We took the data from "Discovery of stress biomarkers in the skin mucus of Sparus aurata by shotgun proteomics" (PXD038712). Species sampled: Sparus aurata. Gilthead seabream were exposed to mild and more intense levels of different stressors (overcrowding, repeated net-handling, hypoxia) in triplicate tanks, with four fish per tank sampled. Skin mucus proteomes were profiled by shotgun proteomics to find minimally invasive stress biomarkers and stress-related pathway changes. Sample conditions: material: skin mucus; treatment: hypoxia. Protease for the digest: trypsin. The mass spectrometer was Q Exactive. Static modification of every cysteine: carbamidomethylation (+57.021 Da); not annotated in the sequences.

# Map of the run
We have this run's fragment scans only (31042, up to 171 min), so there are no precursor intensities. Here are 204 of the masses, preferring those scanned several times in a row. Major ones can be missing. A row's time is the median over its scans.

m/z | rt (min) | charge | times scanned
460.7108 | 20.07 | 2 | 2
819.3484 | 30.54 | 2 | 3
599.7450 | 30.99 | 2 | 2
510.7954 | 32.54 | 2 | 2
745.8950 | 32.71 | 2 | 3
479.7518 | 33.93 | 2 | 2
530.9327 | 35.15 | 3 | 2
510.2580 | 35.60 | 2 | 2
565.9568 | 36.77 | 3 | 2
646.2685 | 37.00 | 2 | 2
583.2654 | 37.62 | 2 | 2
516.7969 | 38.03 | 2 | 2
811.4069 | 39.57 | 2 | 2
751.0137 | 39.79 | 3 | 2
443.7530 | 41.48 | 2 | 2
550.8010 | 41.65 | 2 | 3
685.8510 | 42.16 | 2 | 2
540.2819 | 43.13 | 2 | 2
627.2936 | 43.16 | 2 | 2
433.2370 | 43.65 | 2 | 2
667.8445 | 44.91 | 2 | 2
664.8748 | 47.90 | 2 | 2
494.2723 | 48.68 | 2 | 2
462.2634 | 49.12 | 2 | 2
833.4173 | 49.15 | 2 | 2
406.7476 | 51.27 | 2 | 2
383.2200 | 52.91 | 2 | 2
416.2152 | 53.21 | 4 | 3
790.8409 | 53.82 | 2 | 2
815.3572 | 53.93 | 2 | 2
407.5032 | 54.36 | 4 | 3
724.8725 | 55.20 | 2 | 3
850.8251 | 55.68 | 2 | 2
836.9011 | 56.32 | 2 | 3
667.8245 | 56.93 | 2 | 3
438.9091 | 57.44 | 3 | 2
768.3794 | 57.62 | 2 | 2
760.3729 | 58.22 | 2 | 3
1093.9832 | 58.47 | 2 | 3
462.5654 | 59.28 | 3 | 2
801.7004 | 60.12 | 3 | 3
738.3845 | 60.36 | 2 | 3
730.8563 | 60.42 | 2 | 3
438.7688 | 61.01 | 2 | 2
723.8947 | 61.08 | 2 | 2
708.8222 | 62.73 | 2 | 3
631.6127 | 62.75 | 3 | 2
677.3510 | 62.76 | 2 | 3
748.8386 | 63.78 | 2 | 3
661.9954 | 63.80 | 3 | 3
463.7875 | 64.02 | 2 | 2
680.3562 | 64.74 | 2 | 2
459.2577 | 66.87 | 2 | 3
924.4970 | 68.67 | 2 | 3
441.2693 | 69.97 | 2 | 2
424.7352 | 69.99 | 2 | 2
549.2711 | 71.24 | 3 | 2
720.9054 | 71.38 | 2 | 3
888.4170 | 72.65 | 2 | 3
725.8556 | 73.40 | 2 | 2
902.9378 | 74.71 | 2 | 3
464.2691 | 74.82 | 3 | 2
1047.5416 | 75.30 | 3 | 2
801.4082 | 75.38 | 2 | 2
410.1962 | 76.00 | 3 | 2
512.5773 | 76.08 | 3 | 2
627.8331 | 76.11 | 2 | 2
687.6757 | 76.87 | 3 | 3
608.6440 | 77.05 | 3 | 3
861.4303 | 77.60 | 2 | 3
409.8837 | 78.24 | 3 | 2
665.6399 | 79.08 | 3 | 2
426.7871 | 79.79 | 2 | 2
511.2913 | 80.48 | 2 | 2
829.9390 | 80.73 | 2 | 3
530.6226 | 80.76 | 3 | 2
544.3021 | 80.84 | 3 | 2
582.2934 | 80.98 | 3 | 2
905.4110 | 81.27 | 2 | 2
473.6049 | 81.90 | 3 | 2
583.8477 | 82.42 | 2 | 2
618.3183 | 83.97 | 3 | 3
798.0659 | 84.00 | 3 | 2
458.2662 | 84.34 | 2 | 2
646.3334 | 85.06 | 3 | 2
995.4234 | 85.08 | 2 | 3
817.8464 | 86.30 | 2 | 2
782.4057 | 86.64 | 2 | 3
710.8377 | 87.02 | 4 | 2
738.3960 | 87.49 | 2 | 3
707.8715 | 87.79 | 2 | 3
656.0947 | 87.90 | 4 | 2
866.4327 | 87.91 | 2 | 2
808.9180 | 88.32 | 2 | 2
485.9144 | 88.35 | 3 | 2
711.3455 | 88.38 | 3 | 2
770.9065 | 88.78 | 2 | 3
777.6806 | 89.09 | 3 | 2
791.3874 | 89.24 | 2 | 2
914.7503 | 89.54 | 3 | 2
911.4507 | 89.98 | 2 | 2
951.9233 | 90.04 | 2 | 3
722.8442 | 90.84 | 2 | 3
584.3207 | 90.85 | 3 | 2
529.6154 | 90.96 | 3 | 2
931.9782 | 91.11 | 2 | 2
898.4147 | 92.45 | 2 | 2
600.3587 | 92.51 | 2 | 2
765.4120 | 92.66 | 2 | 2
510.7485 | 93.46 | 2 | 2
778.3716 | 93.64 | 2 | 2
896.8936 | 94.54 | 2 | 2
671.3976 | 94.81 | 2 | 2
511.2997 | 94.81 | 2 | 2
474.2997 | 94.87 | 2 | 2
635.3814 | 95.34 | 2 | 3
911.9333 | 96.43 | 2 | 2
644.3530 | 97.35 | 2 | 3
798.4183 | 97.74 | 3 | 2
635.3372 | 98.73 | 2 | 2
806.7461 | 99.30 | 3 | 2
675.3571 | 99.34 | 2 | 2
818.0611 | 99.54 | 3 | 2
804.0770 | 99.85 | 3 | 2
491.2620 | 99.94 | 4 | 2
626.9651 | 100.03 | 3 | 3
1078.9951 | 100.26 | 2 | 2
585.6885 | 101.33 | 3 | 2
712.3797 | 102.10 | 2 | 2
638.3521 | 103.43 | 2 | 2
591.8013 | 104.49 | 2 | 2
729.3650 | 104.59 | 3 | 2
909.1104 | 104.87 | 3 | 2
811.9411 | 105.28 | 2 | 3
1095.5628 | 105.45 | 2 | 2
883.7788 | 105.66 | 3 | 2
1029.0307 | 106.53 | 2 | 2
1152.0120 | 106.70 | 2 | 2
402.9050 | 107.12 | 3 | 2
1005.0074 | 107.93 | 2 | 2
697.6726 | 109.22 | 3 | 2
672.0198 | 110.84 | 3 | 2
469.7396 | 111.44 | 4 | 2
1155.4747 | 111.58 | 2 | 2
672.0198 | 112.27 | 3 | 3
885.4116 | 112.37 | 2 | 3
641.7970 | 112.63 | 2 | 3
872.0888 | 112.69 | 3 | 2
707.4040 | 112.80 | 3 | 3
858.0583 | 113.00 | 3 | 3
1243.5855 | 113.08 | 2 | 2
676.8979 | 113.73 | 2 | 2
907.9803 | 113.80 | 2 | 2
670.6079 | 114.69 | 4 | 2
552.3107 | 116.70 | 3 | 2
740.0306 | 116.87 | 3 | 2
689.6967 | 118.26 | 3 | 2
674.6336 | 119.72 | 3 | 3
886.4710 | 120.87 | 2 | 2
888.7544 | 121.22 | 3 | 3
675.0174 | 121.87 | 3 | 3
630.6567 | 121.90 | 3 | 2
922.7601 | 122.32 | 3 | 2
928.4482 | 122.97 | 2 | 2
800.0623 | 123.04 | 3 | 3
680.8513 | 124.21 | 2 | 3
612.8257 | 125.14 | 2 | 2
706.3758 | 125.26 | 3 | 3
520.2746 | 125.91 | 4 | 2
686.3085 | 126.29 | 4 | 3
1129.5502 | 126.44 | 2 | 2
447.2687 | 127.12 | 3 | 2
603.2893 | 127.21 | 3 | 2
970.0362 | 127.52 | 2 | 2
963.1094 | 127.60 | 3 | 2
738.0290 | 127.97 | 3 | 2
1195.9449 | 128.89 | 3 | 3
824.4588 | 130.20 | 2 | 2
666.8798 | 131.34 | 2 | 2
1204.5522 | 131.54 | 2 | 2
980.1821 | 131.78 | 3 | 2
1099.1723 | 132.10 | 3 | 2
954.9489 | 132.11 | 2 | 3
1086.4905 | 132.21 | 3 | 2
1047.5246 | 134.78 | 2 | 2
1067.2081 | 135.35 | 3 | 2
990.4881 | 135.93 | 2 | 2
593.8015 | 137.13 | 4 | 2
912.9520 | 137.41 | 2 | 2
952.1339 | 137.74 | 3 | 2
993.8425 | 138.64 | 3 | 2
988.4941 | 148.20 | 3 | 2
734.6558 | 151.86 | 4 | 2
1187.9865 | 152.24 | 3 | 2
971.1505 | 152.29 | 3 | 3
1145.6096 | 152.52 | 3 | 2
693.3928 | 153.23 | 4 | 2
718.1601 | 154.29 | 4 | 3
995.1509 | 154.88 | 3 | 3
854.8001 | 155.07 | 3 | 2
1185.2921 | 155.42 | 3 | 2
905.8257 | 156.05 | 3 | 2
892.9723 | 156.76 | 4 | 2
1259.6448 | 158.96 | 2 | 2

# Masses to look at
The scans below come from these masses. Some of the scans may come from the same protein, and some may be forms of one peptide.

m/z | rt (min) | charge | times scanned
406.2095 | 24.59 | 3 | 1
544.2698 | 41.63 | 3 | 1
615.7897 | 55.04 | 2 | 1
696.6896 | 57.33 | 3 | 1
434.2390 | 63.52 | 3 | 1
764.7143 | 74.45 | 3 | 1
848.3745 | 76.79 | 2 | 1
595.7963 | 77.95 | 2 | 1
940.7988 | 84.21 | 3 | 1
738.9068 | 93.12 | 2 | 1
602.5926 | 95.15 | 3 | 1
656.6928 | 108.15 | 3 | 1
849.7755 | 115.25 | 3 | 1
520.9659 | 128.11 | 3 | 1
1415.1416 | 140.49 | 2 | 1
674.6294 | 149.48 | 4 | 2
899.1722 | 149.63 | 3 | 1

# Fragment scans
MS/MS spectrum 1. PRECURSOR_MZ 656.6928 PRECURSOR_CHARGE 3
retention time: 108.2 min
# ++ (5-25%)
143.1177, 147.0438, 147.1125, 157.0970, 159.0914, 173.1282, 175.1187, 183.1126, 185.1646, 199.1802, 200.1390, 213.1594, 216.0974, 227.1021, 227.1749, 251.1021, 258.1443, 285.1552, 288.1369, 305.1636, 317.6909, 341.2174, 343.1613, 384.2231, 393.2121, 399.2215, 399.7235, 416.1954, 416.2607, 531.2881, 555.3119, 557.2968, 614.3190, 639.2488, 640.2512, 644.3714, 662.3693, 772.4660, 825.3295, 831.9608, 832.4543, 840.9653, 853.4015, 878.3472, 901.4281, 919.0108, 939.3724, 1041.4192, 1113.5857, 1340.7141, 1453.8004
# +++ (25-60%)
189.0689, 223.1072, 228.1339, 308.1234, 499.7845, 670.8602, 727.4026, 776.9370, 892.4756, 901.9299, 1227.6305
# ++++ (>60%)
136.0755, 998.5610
Candidates: {"MGVQVIINDPEKLDQIR": 0.99}
Matched peaks: 175.1187 is y1, 416.2607 is y3, 531.2881 is y4, 644.3714 is y5, 772.4660 is y6, 998.5610 is y8, 499.7845 is y8^2+, 1113.5857 is y9, 557.2968 is y9^2+, 1227.6305 is y10, 614.3190 is y10^2+, 1340.7141 is y11, 670.8602 is y11^2+, 1453.8004 is y12, 727.4026 is y12^2+, 776.9370 is y13^2+, 840.9653 is y14^2+, 919.0108 is y16^2+, 189.0689 is b2, 288.1369 is b3, 416.1954 is b4, 831.9608 is y14-18^2+, 832.4543 is y14-17^2+, 157.0970 is int(GV), 185.1646 is int(VI-28), 199.1802 is int(II-28), 200.1390 is int(VQ-28), 213.1594 is int(VI), 227.1021 is int(PE), 227.1749 is int(II), 228.1339 is int(VQ), 258.1443 is int(EK), 285.1552 is int(GVQ), 341.2174 is int(QVI), 343.1613 is int(IND), 384.2231 is int(GVQV)

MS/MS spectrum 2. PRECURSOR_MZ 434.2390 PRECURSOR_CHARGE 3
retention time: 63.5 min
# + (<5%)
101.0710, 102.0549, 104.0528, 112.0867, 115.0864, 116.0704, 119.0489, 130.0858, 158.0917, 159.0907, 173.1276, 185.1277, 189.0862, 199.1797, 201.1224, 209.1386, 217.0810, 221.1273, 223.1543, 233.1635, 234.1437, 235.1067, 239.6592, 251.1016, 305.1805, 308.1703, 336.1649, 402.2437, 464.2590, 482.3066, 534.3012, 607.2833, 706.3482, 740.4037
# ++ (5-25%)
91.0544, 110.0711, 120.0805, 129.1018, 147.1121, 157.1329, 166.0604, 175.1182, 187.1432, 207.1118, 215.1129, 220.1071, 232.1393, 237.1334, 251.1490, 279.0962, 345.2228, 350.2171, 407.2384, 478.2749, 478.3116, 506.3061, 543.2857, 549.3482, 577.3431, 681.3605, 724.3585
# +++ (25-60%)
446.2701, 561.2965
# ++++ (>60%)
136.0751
Candidates: {"TDERKPQKGGGK": 0.30}
Matched peaks: 147.1121 is y1, 446.2701 is y5, 217.0810 is b2, 129.1018 is y1-18, 130.0858 is y1-17, 534.3012 is y10-17^2+, 189.0862 is a2, 101.0710 is Imm-Q, 102.0549 is Imm-E, 112.0867 is Imm-R-17

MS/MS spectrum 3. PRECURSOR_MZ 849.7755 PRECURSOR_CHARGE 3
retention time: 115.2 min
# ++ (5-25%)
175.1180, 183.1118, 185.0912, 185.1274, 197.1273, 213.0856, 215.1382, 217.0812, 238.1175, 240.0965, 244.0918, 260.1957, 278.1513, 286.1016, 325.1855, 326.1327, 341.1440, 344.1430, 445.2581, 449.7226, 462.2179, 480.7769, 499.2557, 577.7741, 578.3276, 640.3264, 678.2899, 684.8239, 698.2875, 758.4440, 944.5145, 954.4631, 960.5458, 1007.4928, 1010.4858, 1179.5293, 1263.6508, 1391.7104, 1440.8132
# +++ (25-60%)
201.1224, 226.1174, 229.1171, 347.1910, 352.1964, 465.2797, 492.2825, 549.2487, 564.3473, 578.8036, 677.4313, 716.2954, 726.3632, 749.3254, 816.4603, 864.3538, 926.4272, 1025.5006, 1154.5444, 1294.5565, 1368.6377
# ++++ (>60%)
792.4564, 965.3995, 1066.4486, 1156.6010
Candidates: {"TLHLVIDPASSEQPDQPQVTLMK": 0.99}
Matched peaks: 278.1513 is y2, 492.2825 is y4, 816.4603 is y7, 944.5145 is y8, 1156.6010 is y10, 578.8036 is y10^2+, 215.1382 is b2, 352.1964 is b3, 465.2797 is b4, 564.3473 is b5, 677.4313 is b6, 792.4564 is b7, 445.2581 is b8^2+, 960.5458 is b9, 480.7769 is b9^2+, 1263.6508 is b12, 1391.7104 is b13, 197.1273 is b2-18, 325.1855 is int(PQV), 341.1440 is int(QPD)

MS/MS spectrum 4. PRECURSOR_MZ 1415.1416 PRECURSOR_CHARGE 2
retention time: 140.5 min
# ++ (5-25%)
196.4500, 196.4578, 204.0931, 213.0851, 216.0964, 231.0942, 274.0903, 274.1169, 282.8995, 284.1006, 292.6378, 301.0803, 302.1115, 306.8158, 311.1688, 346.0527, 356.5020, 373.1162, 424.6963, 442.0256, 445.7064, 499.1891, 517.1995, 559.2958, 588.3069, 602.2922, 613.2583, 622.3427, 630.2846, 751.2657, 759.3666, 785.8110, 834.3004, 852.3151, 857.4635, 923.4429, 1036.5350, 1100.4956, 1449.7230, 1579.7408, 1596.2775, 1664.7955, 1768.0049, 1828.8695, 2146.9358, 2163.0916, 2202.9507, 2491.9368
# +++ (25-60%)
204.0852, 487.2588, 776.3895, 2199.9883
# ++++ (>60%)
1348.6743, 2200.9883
Candidates: {"DWSQLPDCYSQTPGGTLFSTTPGGTR": 0.90}
Matched peaks: 487.2588 is y5, 588.3069 is y6, 776.3895 is y8, 923.4429 is y9, 1036.5350 is y10, 1348.6743 is y14, 1449.7230 is y15, 2199.9883 is y21, 1100.4956 is y21^2+, 302.1115 is b2, 517.1995 is b4, 630.2846 is b5, 284.1006 is b2-18, 499.1891 is b4-18, 613.2583 is b5-17, 274.1169 is a2, 602.2922 is a5, 213.0851 is int(PD), 216.0964 is int(SQ), 373.1162 is int(PDC), 751.2657 is int(PDCYSQ), 2200.9883 is y21 isotope

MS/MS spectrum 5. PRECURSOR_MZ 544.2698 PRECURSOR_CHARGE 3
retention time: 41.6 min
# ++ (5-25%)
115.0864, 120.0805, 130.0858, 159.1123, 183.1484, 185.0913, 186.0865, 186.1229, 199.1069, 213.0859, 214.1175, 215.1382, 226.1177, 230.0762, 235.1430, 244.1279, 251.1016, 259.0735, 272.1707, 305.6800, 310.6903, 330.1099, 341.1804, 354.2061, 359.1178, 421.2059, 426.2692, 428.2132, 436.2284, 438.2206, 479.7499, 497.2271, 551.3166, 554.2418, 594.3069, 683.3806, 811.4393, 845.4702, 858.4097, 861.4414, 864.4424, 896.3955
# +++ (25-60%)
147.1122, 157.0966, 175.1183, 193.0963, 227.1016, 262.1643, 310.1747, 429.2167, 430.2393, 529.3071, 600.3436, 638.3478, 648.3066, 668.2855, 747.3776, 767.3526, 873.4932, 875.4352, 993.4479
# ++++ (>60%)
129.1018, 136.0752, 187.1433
Candidates: {"SPDKPLPEVNDEYK": 0.99}
Matched peaks: 147.1122 is y1, 310.1747 is y2, 554.2418 is y4, 668.2855 is y5, 767.3526 is y6, 896.3955 is y7, 993.4479 is y8, 497.2271 is y8^2+, 185.0913 is b2, 428.2132 is b4, 638.3478 is b6, 864.4424 is b8, 129.1018 is y1-18, 130.0858 is y1-17, 421.2059 is y3-18, 157.0966 is a2, 341.1804 is int(PDK), 359.1178 is int(NDE), 551.3166 is int(PDKPL), 136.0752 is Imm-Y

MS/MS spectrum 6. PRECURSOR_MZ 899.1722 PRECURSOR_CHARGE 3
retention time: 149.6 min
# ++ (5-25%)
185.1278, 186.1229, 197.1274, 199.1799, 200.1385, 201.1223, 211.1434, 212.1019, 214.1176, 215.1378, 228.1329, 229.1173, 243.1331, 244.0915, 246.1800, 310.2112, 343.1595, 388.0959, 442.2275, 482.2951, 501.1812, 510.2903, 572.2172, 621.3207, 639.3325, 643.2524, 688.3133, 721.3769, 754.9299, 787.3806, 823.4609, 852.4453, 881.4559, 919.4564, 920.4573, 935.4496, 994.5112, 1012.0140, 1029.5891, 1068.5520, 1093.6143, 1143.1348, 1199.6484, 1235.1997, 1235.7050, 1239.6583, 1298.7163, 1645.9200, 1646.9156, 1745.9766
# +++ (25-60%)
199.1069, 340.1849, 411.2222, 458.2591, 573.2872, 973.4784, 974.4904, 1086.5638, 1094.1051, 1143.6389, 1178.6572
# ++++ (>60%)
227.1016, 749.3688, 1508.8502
Candidates: {"PELAVENVVVHPLVLLSVVDHFNR": 0.99}
Matched peaks: 573.2872 is y4, 688.3133 is y5, 787.3806 is y6, 973.4784 is y8, 1086.5638 is y9, 1199.6484 is y10, 1298.7163 is y11, 1508.8502 is y13, 754.9299 is y13^2+, 1645.9200 is y14, 823.4609 is y14^2+, 1143.1348 is y20^2+, 1178.6572 is y21^2+, 1235.1997 is y22^2+, 227.1016 is b2, 340.1849 is b3, 411.2222 is b4, 510.2903 is b5, 639.3325 is b6, 852.4453 is b8, 1068.5520 is y9-18, 621.3207 is b6-18, 199.1069 is a2, 482.2951 is a5, 185.1278 is int(LA), 186.1229 is int(NV-28), 201.1223 is int(LS), 211.1434 is int(PL), 214.1176 is int(NV), 215.1378 is int(EL-28), 229.1173 is int(VE), 243.1331 is int(EL), 244.0915 is int(EN), 310.2112 is int(PLV), 343.1595 is int(VEN), 442.2275 is int(VENV), 974.4904 is y8 isotope, 1143.6389 is y20^2+ isotope, 1235.7050 is y22^2+ isotope, 1646.9156 is y14 isotope

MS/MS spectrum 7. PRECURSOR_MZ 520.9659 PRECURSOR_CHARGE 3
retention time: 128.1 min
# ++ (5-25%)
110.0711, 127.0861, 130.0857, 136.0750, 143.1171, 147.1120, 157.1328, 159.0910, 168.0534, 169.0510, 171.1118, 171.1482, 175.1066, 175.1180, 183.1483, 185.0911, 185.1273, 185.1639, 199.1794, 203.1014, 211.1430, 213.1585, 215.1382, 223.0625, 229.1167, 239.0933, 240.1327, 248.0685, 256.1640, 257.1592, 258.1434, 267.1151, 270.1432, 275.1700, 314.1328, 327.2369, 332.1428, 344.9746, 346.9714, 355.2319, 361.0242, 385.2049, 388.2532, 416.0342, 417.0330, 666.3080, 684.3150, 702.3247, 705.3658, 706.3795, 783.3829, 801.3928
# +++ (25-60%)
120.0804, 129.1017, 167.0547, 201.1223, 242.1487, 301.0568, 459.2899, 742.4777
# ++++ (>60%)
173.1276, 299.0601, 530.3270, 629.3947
Candidates: {"SLTTETSVIVAALQK": 0.99}
Matched peaks: 147.1120 is y1, 275.1700 is y2, 388.2532 is y3, 459.2899 is y4, 530.3270 is y5, 629.3947 is y6, 742.4777 is y7, 201.1223 is b2, 129.1017 is y1-18, 130.0857 is y1-17, 257.1592 is y2-18, 258.1434 is y2-17, 385.2049 is b4-18, 702.3247 is b7-18, 801.3928 is b8-18, 173.1276 is a2, 143.1171 is int(VA-28), 157.1328 is int(AL-28), 171.1118 is int(VA), 175.1066 is int(TT-28), 185.0911 is int(TT-18), 185.1273 is int(AL), 185.1639 is int(VI-28), 203.1014 is int(TT), 213.1585 is int(VI), 215.1382 is int(LT), 242.1487 is int(LQ), 256.1640 is int(AAL), 314.1328 is int(TTE-18), 332.1428 is int(TTE), 355.2319 is int(IVAA)

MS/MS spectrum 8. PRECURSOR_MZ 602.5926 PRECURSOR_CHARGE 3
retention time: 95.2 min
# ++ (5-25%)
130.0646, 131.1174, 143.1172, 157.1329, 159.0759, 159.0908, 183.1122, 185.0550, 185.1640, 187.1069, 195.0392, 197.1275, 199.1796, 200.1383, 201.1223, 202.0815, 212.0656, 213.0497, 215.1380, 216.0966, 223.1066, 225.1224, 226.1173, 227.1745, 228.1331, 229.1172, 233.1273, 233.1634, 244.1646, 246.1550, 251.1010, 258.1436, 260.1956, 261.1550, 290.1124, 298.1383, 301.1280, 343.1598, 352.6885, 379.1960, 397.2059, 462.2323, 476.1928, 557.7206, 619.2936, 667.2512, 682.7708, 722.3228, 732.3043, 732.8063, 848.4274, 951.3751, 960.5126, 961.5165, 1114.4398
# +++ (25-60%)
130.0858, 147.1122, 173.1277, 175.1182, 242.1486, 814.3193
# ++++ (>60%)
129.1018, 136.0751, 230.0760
Candidates: {"DNLVSYYHFDCMNK": 0.99}
Matched peaks: 147.1122 is y1, 261.1550 is y2, 667.2512 is y5, 814.3193 is y6, 951.3751 is y7, 476.1928 is y7^2+, 1114.4398 is y8, 557.7206 is y8^2+, 682.7708 is y10^2+, 732.3043 is y11^2+, 230.0760 is b2, 343.1598 is b3, 129.1018 is y1-18, 130.0858 is y1-17, 212.0656 is b2-18, 213.0497 is b2-17, 202.0815 is a2, 136.0751 is Imm-Y, 732.8063 is y11^2+ isotope

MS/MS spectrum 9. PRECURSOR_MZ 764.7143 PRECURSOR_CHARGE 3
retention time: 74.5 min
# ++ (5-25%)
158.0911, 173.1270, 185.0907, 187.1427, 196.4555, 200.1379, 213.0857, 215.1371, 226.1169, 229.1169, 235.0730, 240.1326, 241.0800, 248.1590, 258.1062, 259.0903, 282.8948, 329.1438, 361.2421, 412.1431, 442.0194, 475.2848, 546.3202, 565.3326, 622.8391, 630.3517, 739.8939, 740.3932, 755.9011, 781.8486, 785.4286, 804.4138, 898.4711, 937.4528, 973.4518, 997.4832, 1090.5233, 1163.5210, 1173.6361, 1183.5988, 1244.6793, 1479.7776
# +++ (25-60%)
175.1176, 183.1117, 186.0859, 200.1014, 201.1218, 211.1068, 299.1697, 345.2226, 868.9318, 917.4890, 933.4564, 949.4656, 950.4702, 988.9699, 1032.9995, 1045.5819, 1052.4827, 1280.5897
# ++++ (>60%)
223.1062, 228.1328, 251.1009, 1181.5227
Candidates: {"LNAQEEEYAAQKEEIANTIK": 0.99}
Matched peaks: 361.2421 is y3, 475.2848 is y4, 546.3202 is y5, 917.4890 is y8, 1045.5819 is y9, 1173.6361 is y10, 1244.6793 is y11, 622.8391 is y11^2+, 739.8939 is y13^2+, 804.4138 is y14^2+, 868.9318 is y15^2+, 933.4564 is y16^2+, 997.4832 is y17^2+, 1032.9995 is y18^2+, 228.1328 is b2, 299.1697 is b3, 988.9699 is y17-17^2+, 211.1068 is b2-17, 200.1379 is a2, 329.1438 is int(AQE), 740.3932 is y13^2+ isotope

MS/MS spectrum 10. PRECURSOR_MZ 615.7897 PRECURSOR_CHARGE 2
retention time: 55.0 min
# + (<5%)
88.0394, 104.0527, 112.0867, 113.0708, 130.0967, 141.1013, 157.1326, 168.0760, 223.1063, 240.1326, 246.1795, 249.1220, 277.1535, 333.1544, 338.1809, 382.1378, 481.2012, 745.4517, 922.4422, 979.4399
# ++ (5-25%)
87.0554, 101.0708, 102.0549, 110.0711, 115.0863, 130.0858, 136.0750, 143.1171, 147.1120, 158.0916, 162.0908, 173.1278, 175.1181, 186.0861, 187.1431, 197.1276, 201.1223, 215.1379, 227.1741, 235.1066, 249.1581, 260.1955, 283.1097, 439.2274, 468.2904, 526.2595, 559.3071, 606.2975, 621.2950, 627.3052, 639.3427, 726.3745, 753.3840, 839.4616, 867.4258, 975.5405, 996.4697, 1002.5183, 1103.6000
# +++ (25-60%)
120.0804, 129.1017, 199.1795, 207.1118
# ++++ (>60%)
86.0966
Candidates: {"SFENNLSTYR": 0.99}
Matched peaks: 175.1181 is y1, 338.1809 is y2, 439.2274 is y3, 526.2595 is y4, 639.3427 is y5, 753.3840 is y6, 867.4258 is y7, 996.4697 is y8, 235.1066 is b2, 158.0916 is y1-17, 979.4399 is y8-17, 207.1118 is a2, 173.1278 is int(LS-28), 201.1223 is int(LS), 86.0966 is Imm-L/I, 87.0554 is Imm-N, 102.0549 is Imm-E, 112.0867 is Imm-R-17, 120.0804 is Imm-F, 136.0750 is Imm-Y

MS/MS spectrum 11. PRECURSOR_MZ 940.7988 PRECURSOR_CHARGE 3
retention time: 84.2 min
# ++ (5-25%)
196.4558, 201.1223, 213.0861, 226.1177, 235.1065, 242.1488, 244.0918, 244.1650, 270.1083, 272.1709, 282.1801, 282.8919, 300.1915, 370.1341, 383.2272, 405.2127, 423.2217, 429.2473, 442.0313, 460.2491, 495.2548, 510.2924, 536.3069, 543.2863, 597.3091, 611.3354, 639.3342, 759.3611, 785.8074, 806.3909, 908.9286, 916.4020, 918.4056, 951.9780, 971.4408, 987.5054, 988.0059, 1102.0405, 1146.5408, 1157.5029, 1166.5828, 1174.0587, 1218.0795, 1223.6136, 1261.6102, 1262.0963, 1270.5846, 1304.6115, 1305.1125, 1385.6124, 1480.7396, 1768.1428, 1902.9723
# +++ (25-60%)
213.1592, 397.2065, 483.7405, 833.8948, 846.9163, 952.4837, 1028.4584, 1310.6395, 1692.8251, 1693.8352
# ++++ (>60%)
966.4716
Candidates: {"VISSSGSGGDAPLPDGLSGSLPGSQHSTPR": 0.99}
Matched peaks: 272.1709 is y2, 460.2491 is y4, 597.3091 is y5, 966.4716 is y9, 483.7405 is y9^2+, 1166.5828 is y11, 1223.6136 is y12, 1310.6395 is y13, 1480.7396 is y15, 1692.8251 is y17, 846.9163 is y17^2+, 1902.9723 is y19, 951.9780 is y19^2+, 987.5054 is y20^2+, 1102.0405 is y23^2+, 1174.0587 is y25^2+, 1304.6115 is y28^2+, 213.1592 is b2, 300.1915 is b3, 918.4056 is b11, 282.1801 is b3-18, 201.1223 is int(IS), 213.0861 is int(PD), 244.0918 is int(GDA), 270.1083 is int(PDG), 397.2065 is int(DAPL), 423.2217 is int(PLPD), 952.4837 is y19^2+ isotope, 988.0059 is y20^2+ isotope, 1305.1125 is y28^2+ isotope, 1693.8352 is y17 isotope

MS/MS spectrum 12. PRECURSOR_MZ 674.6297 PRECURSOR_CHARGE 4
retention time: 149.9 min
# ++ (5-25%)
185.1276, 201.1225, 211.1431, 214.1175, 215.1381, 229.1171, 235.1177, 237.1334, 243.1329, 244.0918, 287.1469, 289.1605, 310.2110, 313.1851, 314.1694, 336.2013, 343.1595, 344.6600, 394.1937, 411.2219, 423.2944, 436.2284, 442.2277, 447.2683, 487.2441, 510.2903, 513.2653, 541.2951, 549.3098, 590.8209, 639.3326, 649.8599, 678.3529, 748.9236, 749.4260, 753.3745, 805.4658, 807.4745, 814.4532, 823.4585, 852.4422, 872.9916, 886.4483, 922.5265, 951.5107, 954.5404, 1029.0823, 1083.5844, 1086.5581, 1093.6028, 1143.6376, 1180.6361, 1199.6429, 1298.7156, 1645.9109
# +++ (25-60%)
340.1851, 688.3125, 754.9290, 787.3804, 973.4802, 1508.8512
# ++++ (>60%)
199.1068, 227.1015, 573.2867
Same neutral mass as scan 6, at another charge and at about the same time. Recurring here: scan 6's y8, y9, y10, y11, y13, y13^2+, y14 and y14^2+.
Candidates: {"PELAVENVVVHPLVLLSVVDHFNR": 0.99}
Matched peaks: 289.1605 is y2, 436.2284 is y3, 573.2867 is y4, 287.1469 is y4^2+, 688.3125 is y5, 344.6600 is y5^2+, 787.3804 is y6, 394.1937 is y6^2+, 886.4483 is y7, 973.4802 is y8, 487.2441 is y8^2+, 1086.5581 is y9, 1199.6429 is y10, 1298.7156 is y11, 649.8599 is y11^2+, 1508.8512 is y13, 754.9290 is y13^2+, 1645.9109 is y14, 823.4585 is y14^2+, 549.3098 is y14^3+, 872.9916 is y15^2+, 922.5265 is y16^2+, 1029.0823 is y18^2+, 1093.6028 is y19^2+, 227.1015 is b2, 340.1851 is b3, 411.2219 is b4, 510.2903 is b5, 639.3326 is b6, 753.3745 is b7, 852.4422 is b8, 951.5107 is b9, 748.9236 is b14^2+, 805.4658 is b15^2+, 814.4532 is y14-18^2+, 199.1068 is a2, 185.1276 is int(LA), 201.1225 is int(LS), 211.1431 is int(PL), 214.1175 is int(NV), 215.1381 is int(EL-28), 229.1171 is int(VE), 235.1177 is int(HP), 237.1334 is int(VH), 243.1329 is int(EL), 244.0918 is int(EN), 310.2110 is int(PLV), 313.1851 is int(NVV), 314.1694 is int(ELA), 336.2013 is int(VVH), 343.1595 is int(VEN), 423.2944 is int(PLVL), 442.2277 is int(VENV), 447.2683 is int(VHPL), 749.4260 is b14^2+ isotope

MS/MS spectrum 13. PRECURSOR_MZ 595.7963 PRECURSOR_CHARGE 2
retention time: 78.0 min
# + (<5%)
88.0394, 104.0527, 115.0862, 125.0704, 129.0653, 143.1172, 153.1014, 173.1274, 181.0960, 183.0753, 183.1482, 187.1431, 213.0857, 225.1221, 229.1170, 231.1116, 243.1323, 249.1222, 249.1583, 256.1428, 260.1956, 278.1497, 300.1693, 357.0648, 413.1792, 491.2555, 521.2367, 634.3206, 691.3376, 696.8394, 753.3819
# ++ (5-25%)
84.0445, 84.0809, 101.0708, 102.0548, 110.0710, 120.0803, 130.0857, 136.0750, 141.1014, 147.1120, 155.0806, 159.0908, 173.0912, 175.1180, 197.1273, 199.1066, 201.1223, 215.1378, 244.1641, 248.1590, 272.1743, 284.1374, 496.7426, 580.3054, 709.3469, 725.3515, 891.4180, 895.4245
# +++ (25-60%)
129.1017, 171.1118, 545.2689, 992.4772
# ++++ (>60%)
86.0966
Candidates: {"TPPWEGFQTK": 0.99}
Matched peaks: 147.1120 is y1, 248.1590 is y2, 580.3054 is y5, 709.3469 is y6, 895.4245 is y7, 992.4772 is y8, 496.7426 is y8^2+, 545.2689 is y9^2+, 199.1066 is b2, 129.1017 is y1-18, 130.0857 is y1-17, 691.3376 is y6-18, 181.0960 is b2-18, 278.1497 is b3-18, 171.1118 is a2, 413.1792 is int(PWE), 84.0445 is Imm-E-18, 84.0809 is Imm-K-17, 101.0708 is Imm-Q, 102.0548 is Imm-E, 120.0803 is Imm-F, 159.0908 is Imm-W

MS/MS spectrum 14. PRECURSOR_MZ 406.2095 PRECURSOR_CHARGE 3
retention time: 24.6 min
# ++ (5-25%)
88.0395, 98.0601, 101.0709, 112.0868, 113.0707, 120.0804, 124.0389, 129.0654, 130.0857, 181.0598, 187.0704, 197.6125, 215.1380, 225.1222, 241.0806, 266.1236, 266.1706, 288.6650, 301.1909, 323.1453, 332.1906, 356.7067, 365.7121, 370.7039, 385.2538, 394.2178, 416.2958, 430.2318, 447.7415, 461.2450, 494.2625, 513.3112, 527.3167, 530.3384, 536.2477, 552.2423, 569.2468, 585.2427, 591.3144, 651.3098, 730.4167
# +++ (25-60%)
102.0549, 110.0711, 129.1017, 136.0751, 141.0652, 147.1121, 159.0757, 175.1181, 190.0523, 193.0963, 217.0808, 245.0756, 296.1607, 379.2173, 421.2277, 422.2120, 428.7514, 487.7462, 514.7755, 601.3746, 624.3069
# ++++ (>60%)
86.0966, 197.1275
Candidates: {"ELDEEANLRK": 0.99}
Matched peaks: 147.1121 is y1, 416.2958 is y3, 530.3384 is y4, 601.3746 is y5, 301.1909 is y5^2+, 730.4167 is y6, 365.7121 is y6^2+, 430.2318 is y7^2+, 487.7462 is y8^2+, 129.1017 is y1-18, 130.0857 is y1-17, 513.3112 is y4-17, 356.7067 is y6-18^2+, 421.2277 is y7-18^2+, 225.1222 is b2-18, 102.0549 is a1, 215.1380 is a2, 86.0966 is Imm-L/I, 88.0395 is Imm-D, 112.0868 is Imm-R-17

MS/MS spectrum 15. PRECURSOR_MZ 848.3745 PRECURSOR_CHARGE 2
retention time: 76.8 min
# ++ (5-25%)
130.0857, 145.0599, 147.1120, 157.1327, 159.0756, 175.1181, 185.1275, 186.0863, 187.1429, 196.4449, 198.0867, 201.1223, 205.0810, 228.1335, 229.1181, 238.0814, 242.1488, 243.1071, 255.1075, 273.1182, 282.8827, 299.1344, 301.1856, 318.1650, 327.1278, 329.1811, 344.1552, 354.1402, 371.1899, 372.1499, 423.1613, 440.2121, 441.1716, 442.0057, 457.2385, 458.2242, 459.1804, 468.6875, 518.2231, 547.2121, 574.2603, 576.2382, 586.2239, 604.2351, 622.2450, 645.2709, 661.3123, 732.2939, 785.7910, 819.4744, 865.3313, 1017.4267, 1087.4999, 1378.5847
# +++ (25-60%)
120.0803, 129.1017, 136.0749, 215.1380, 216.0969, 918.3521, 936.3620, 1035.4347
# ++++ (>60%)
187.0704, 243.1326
Candidates: {"EGGQSYQDAVQSGALEG": 0.99}
Matched peaks: 205.0810 is y2, 318.1650 is y3, 661.3123 is y7, 187.0704 is b2, 372.1499 is b4, 459.1804 is b5, 622.2450 is b6, 865.3313 is b8, 936.3620 is b9, 1035.4347 is b10, 1378.5847 is b14, 371.1899 is y4-18, 354.1402 is b4-18, 441.1716 is b5-18, 604.2351 is b6-18, 732.2939 is b7-18, 918.3521 is b9-18, 1017.4267 is b10-18, 159.0756 is a2, 216.0969 is a3, 344.1552 is a4, 145.0599 is int(SG), 157.1327 is int(AL-28), 185.1275 is int(AL), 186.0863 is int(GQ), 215.1380 is int(LE-28), 228.1335 is int(VQ), 242.1488 is int(GAL), 243.1071 is int(GGQ), 243.1326 is int(LE), 255.1075 is int(GQS-18), 273.1182 is int(GQS), 329.1811 is int(SGAL), 136.0749 is Imm-Y

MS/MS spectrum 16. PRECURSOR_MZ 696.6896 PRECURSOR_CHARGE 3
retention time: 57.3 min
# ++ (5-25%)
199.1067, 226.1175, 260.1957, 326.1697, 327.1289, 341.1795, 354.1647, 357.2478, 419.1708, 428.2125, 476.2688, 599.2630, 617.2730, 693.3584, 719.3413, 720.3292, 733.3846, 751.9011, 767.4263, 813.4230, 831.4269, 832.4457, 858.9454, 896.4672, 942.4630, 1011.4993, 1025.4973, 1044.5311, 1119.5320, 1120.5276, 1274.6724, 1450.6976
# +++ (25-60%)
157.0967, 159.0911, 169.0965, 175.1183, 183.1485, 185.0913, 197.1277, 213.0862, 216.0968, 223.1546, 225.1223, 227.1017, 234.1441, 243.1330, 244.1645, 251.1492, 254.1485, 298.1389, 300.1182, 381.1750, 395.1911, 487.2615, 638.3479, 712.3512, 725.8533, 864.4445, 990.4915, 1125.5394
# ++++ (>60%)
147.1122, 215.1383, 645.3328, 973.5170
Against scan 5, the neutral mass is about 457.26 Da heavier. Shared peaks include that scan's b2, b4, b6, b8 and y1. Shifted by that mass, divided by the ion's charge: that scan's y2 to 767.4263 (y6 here), y4 to 1011.4993 (y8 here), y5 to 1125.5394 (y9 here), y8 to 1450.6976 (y12 here), y8^2+ to 725.8533 (y12^2+ here).
Candidates: {"SPDKPLPEVNDEYKDTLK": 0.99}
Matched peaks: 147.1122 is y1, 260.1957 is y2, 476.2688 is y4, 767.4263 is y6, 896.4672 is y7, 1011.4993 is y8, 1125.5394 is y9, 1450.6976 is y12, 725.8533 is y12^2+, 185.0913 is b2, 300.1182 is b3, 428.2125 is b4, 638.3479 is b6, 864.4445 is b8, 157.0967 is a2, 326.1697 is int(PEV), 341.1795 is int(PDK)

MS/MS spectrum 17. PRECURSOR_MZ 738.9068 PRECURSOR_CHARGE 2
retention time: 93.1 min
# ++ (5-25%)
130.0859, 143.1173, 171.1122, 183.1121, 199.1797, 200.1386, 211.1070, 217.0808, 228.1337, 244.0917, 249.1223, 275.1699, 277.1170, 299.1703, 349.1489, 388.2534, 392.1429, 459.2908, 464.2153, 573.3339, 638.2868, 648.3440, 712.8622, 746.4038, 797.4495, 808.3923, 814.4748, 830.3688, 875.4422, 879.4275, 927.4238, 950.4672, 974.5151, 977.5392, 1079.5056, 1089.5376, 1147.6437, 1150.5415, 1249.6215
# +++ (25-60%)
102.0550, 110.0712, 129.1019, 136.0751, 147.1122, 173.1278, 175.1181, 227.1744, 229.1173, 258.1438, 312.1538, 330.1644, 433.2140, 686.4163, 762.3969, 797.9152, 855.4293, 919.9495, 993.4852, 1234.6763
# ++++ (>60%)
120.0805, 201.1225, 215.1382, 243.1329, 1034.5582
Candidates: {"IESLGYQLNALQK": 0.99}
Matched peaks: 147.1122 is y1, 275.1699 is y2, 388.2534 is y3, 459.2908 is y4, 573.3339 is y5, 686.4163 is y6, 814.4748 is y7, 977.5392 is y8, 1034.5582 is y9, 1147.6437 is y10, 1234.6763 is y11, 243.1329 is b2, 330.1644 is b3, 129.1019 is y1-18, 130.0859 is y1-17, 258.1438 is y2-17, 797.4495 is y7-17, 312.1538 is b3-18, 215.1382 is a2, 299.1703 is int(LNA), 349.1489 is int(GYQ), 102.0550 is Imm-E, 136.0751 is Imm-Y

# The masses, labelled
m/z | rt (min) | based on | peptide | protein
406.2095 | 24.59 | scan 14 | ELDEEANLRK | ROCK1
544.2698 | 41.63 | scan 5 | SPDKPLPEVNDEYK | SSB
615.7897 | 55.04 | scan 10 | SFENNLSTYR | PFKP
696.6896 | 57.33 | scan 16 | SPDKPLPEVNDEYKDTLK | SSB
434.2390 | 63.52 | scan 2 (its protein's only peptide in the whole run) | TDERKPQKGGGK (only a guess) | nop9, if the peptide is right (rests on one peptide)
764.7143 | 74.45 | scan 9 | LNAQEEEYAAQKEEIANTIK | ROCK1
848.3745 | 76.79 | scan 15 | EGGQSYQDAVQSGALEG | TCP1
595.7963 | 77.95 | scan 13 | TPPWEGFQTK | GAK
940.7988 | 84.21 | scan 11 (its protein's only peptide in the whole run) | VISSSGSGGDAPLPDGLSGSLPGSQHSTPR | MAGI1 (rests on one peptide)
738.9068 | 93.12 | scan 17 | IESLGYQLNALQK | LMNB2
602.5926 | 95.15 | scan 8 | DNLVSYYHFDCMNK | SULT1C4
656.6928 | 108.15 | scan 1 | MGVQVIINDPEKLDQIR | TCP1
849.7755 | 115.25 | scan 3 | TLHLVIDPASSEQPDQPQVTLMK | FAM83G
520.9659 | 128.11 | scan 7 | SLTTETSVIVAALQK | SSB
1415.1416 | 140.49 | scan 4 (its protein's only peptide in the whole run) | DWSQLPDCYSQTPGGTLFSTTPGGTR | EIF4EBP3 (rests on one peptide)
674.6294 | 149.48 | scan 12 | PELAVENVVVHPLVLLSVVDHFNR | PSMD7
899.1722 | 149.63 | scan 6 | PELAVENVVVHPLVLLSVVDHFNR | PSMD7

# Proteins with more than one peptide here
- Scans 1 and 15: 2 peptides of T-complex protein 1 subunit alpha (TCP1, A0A671UZ95). These scans cover residues 251-267 and 542-558 of its 558 residues.
- Scans 5, 7 and 16: 3 peptides of Small RNA binding exonuclease protection factor La (SSB, A0A671YSQ5). These scans cover residues 58-72 and 90-107 of its 392 residues.
- Scans 9 and 14: 2 peptides of Rho-associated protein kinase (ROCK1, A0A671XTD3). These scans cover residues 471-480 and 974-993 of its 1381 residues.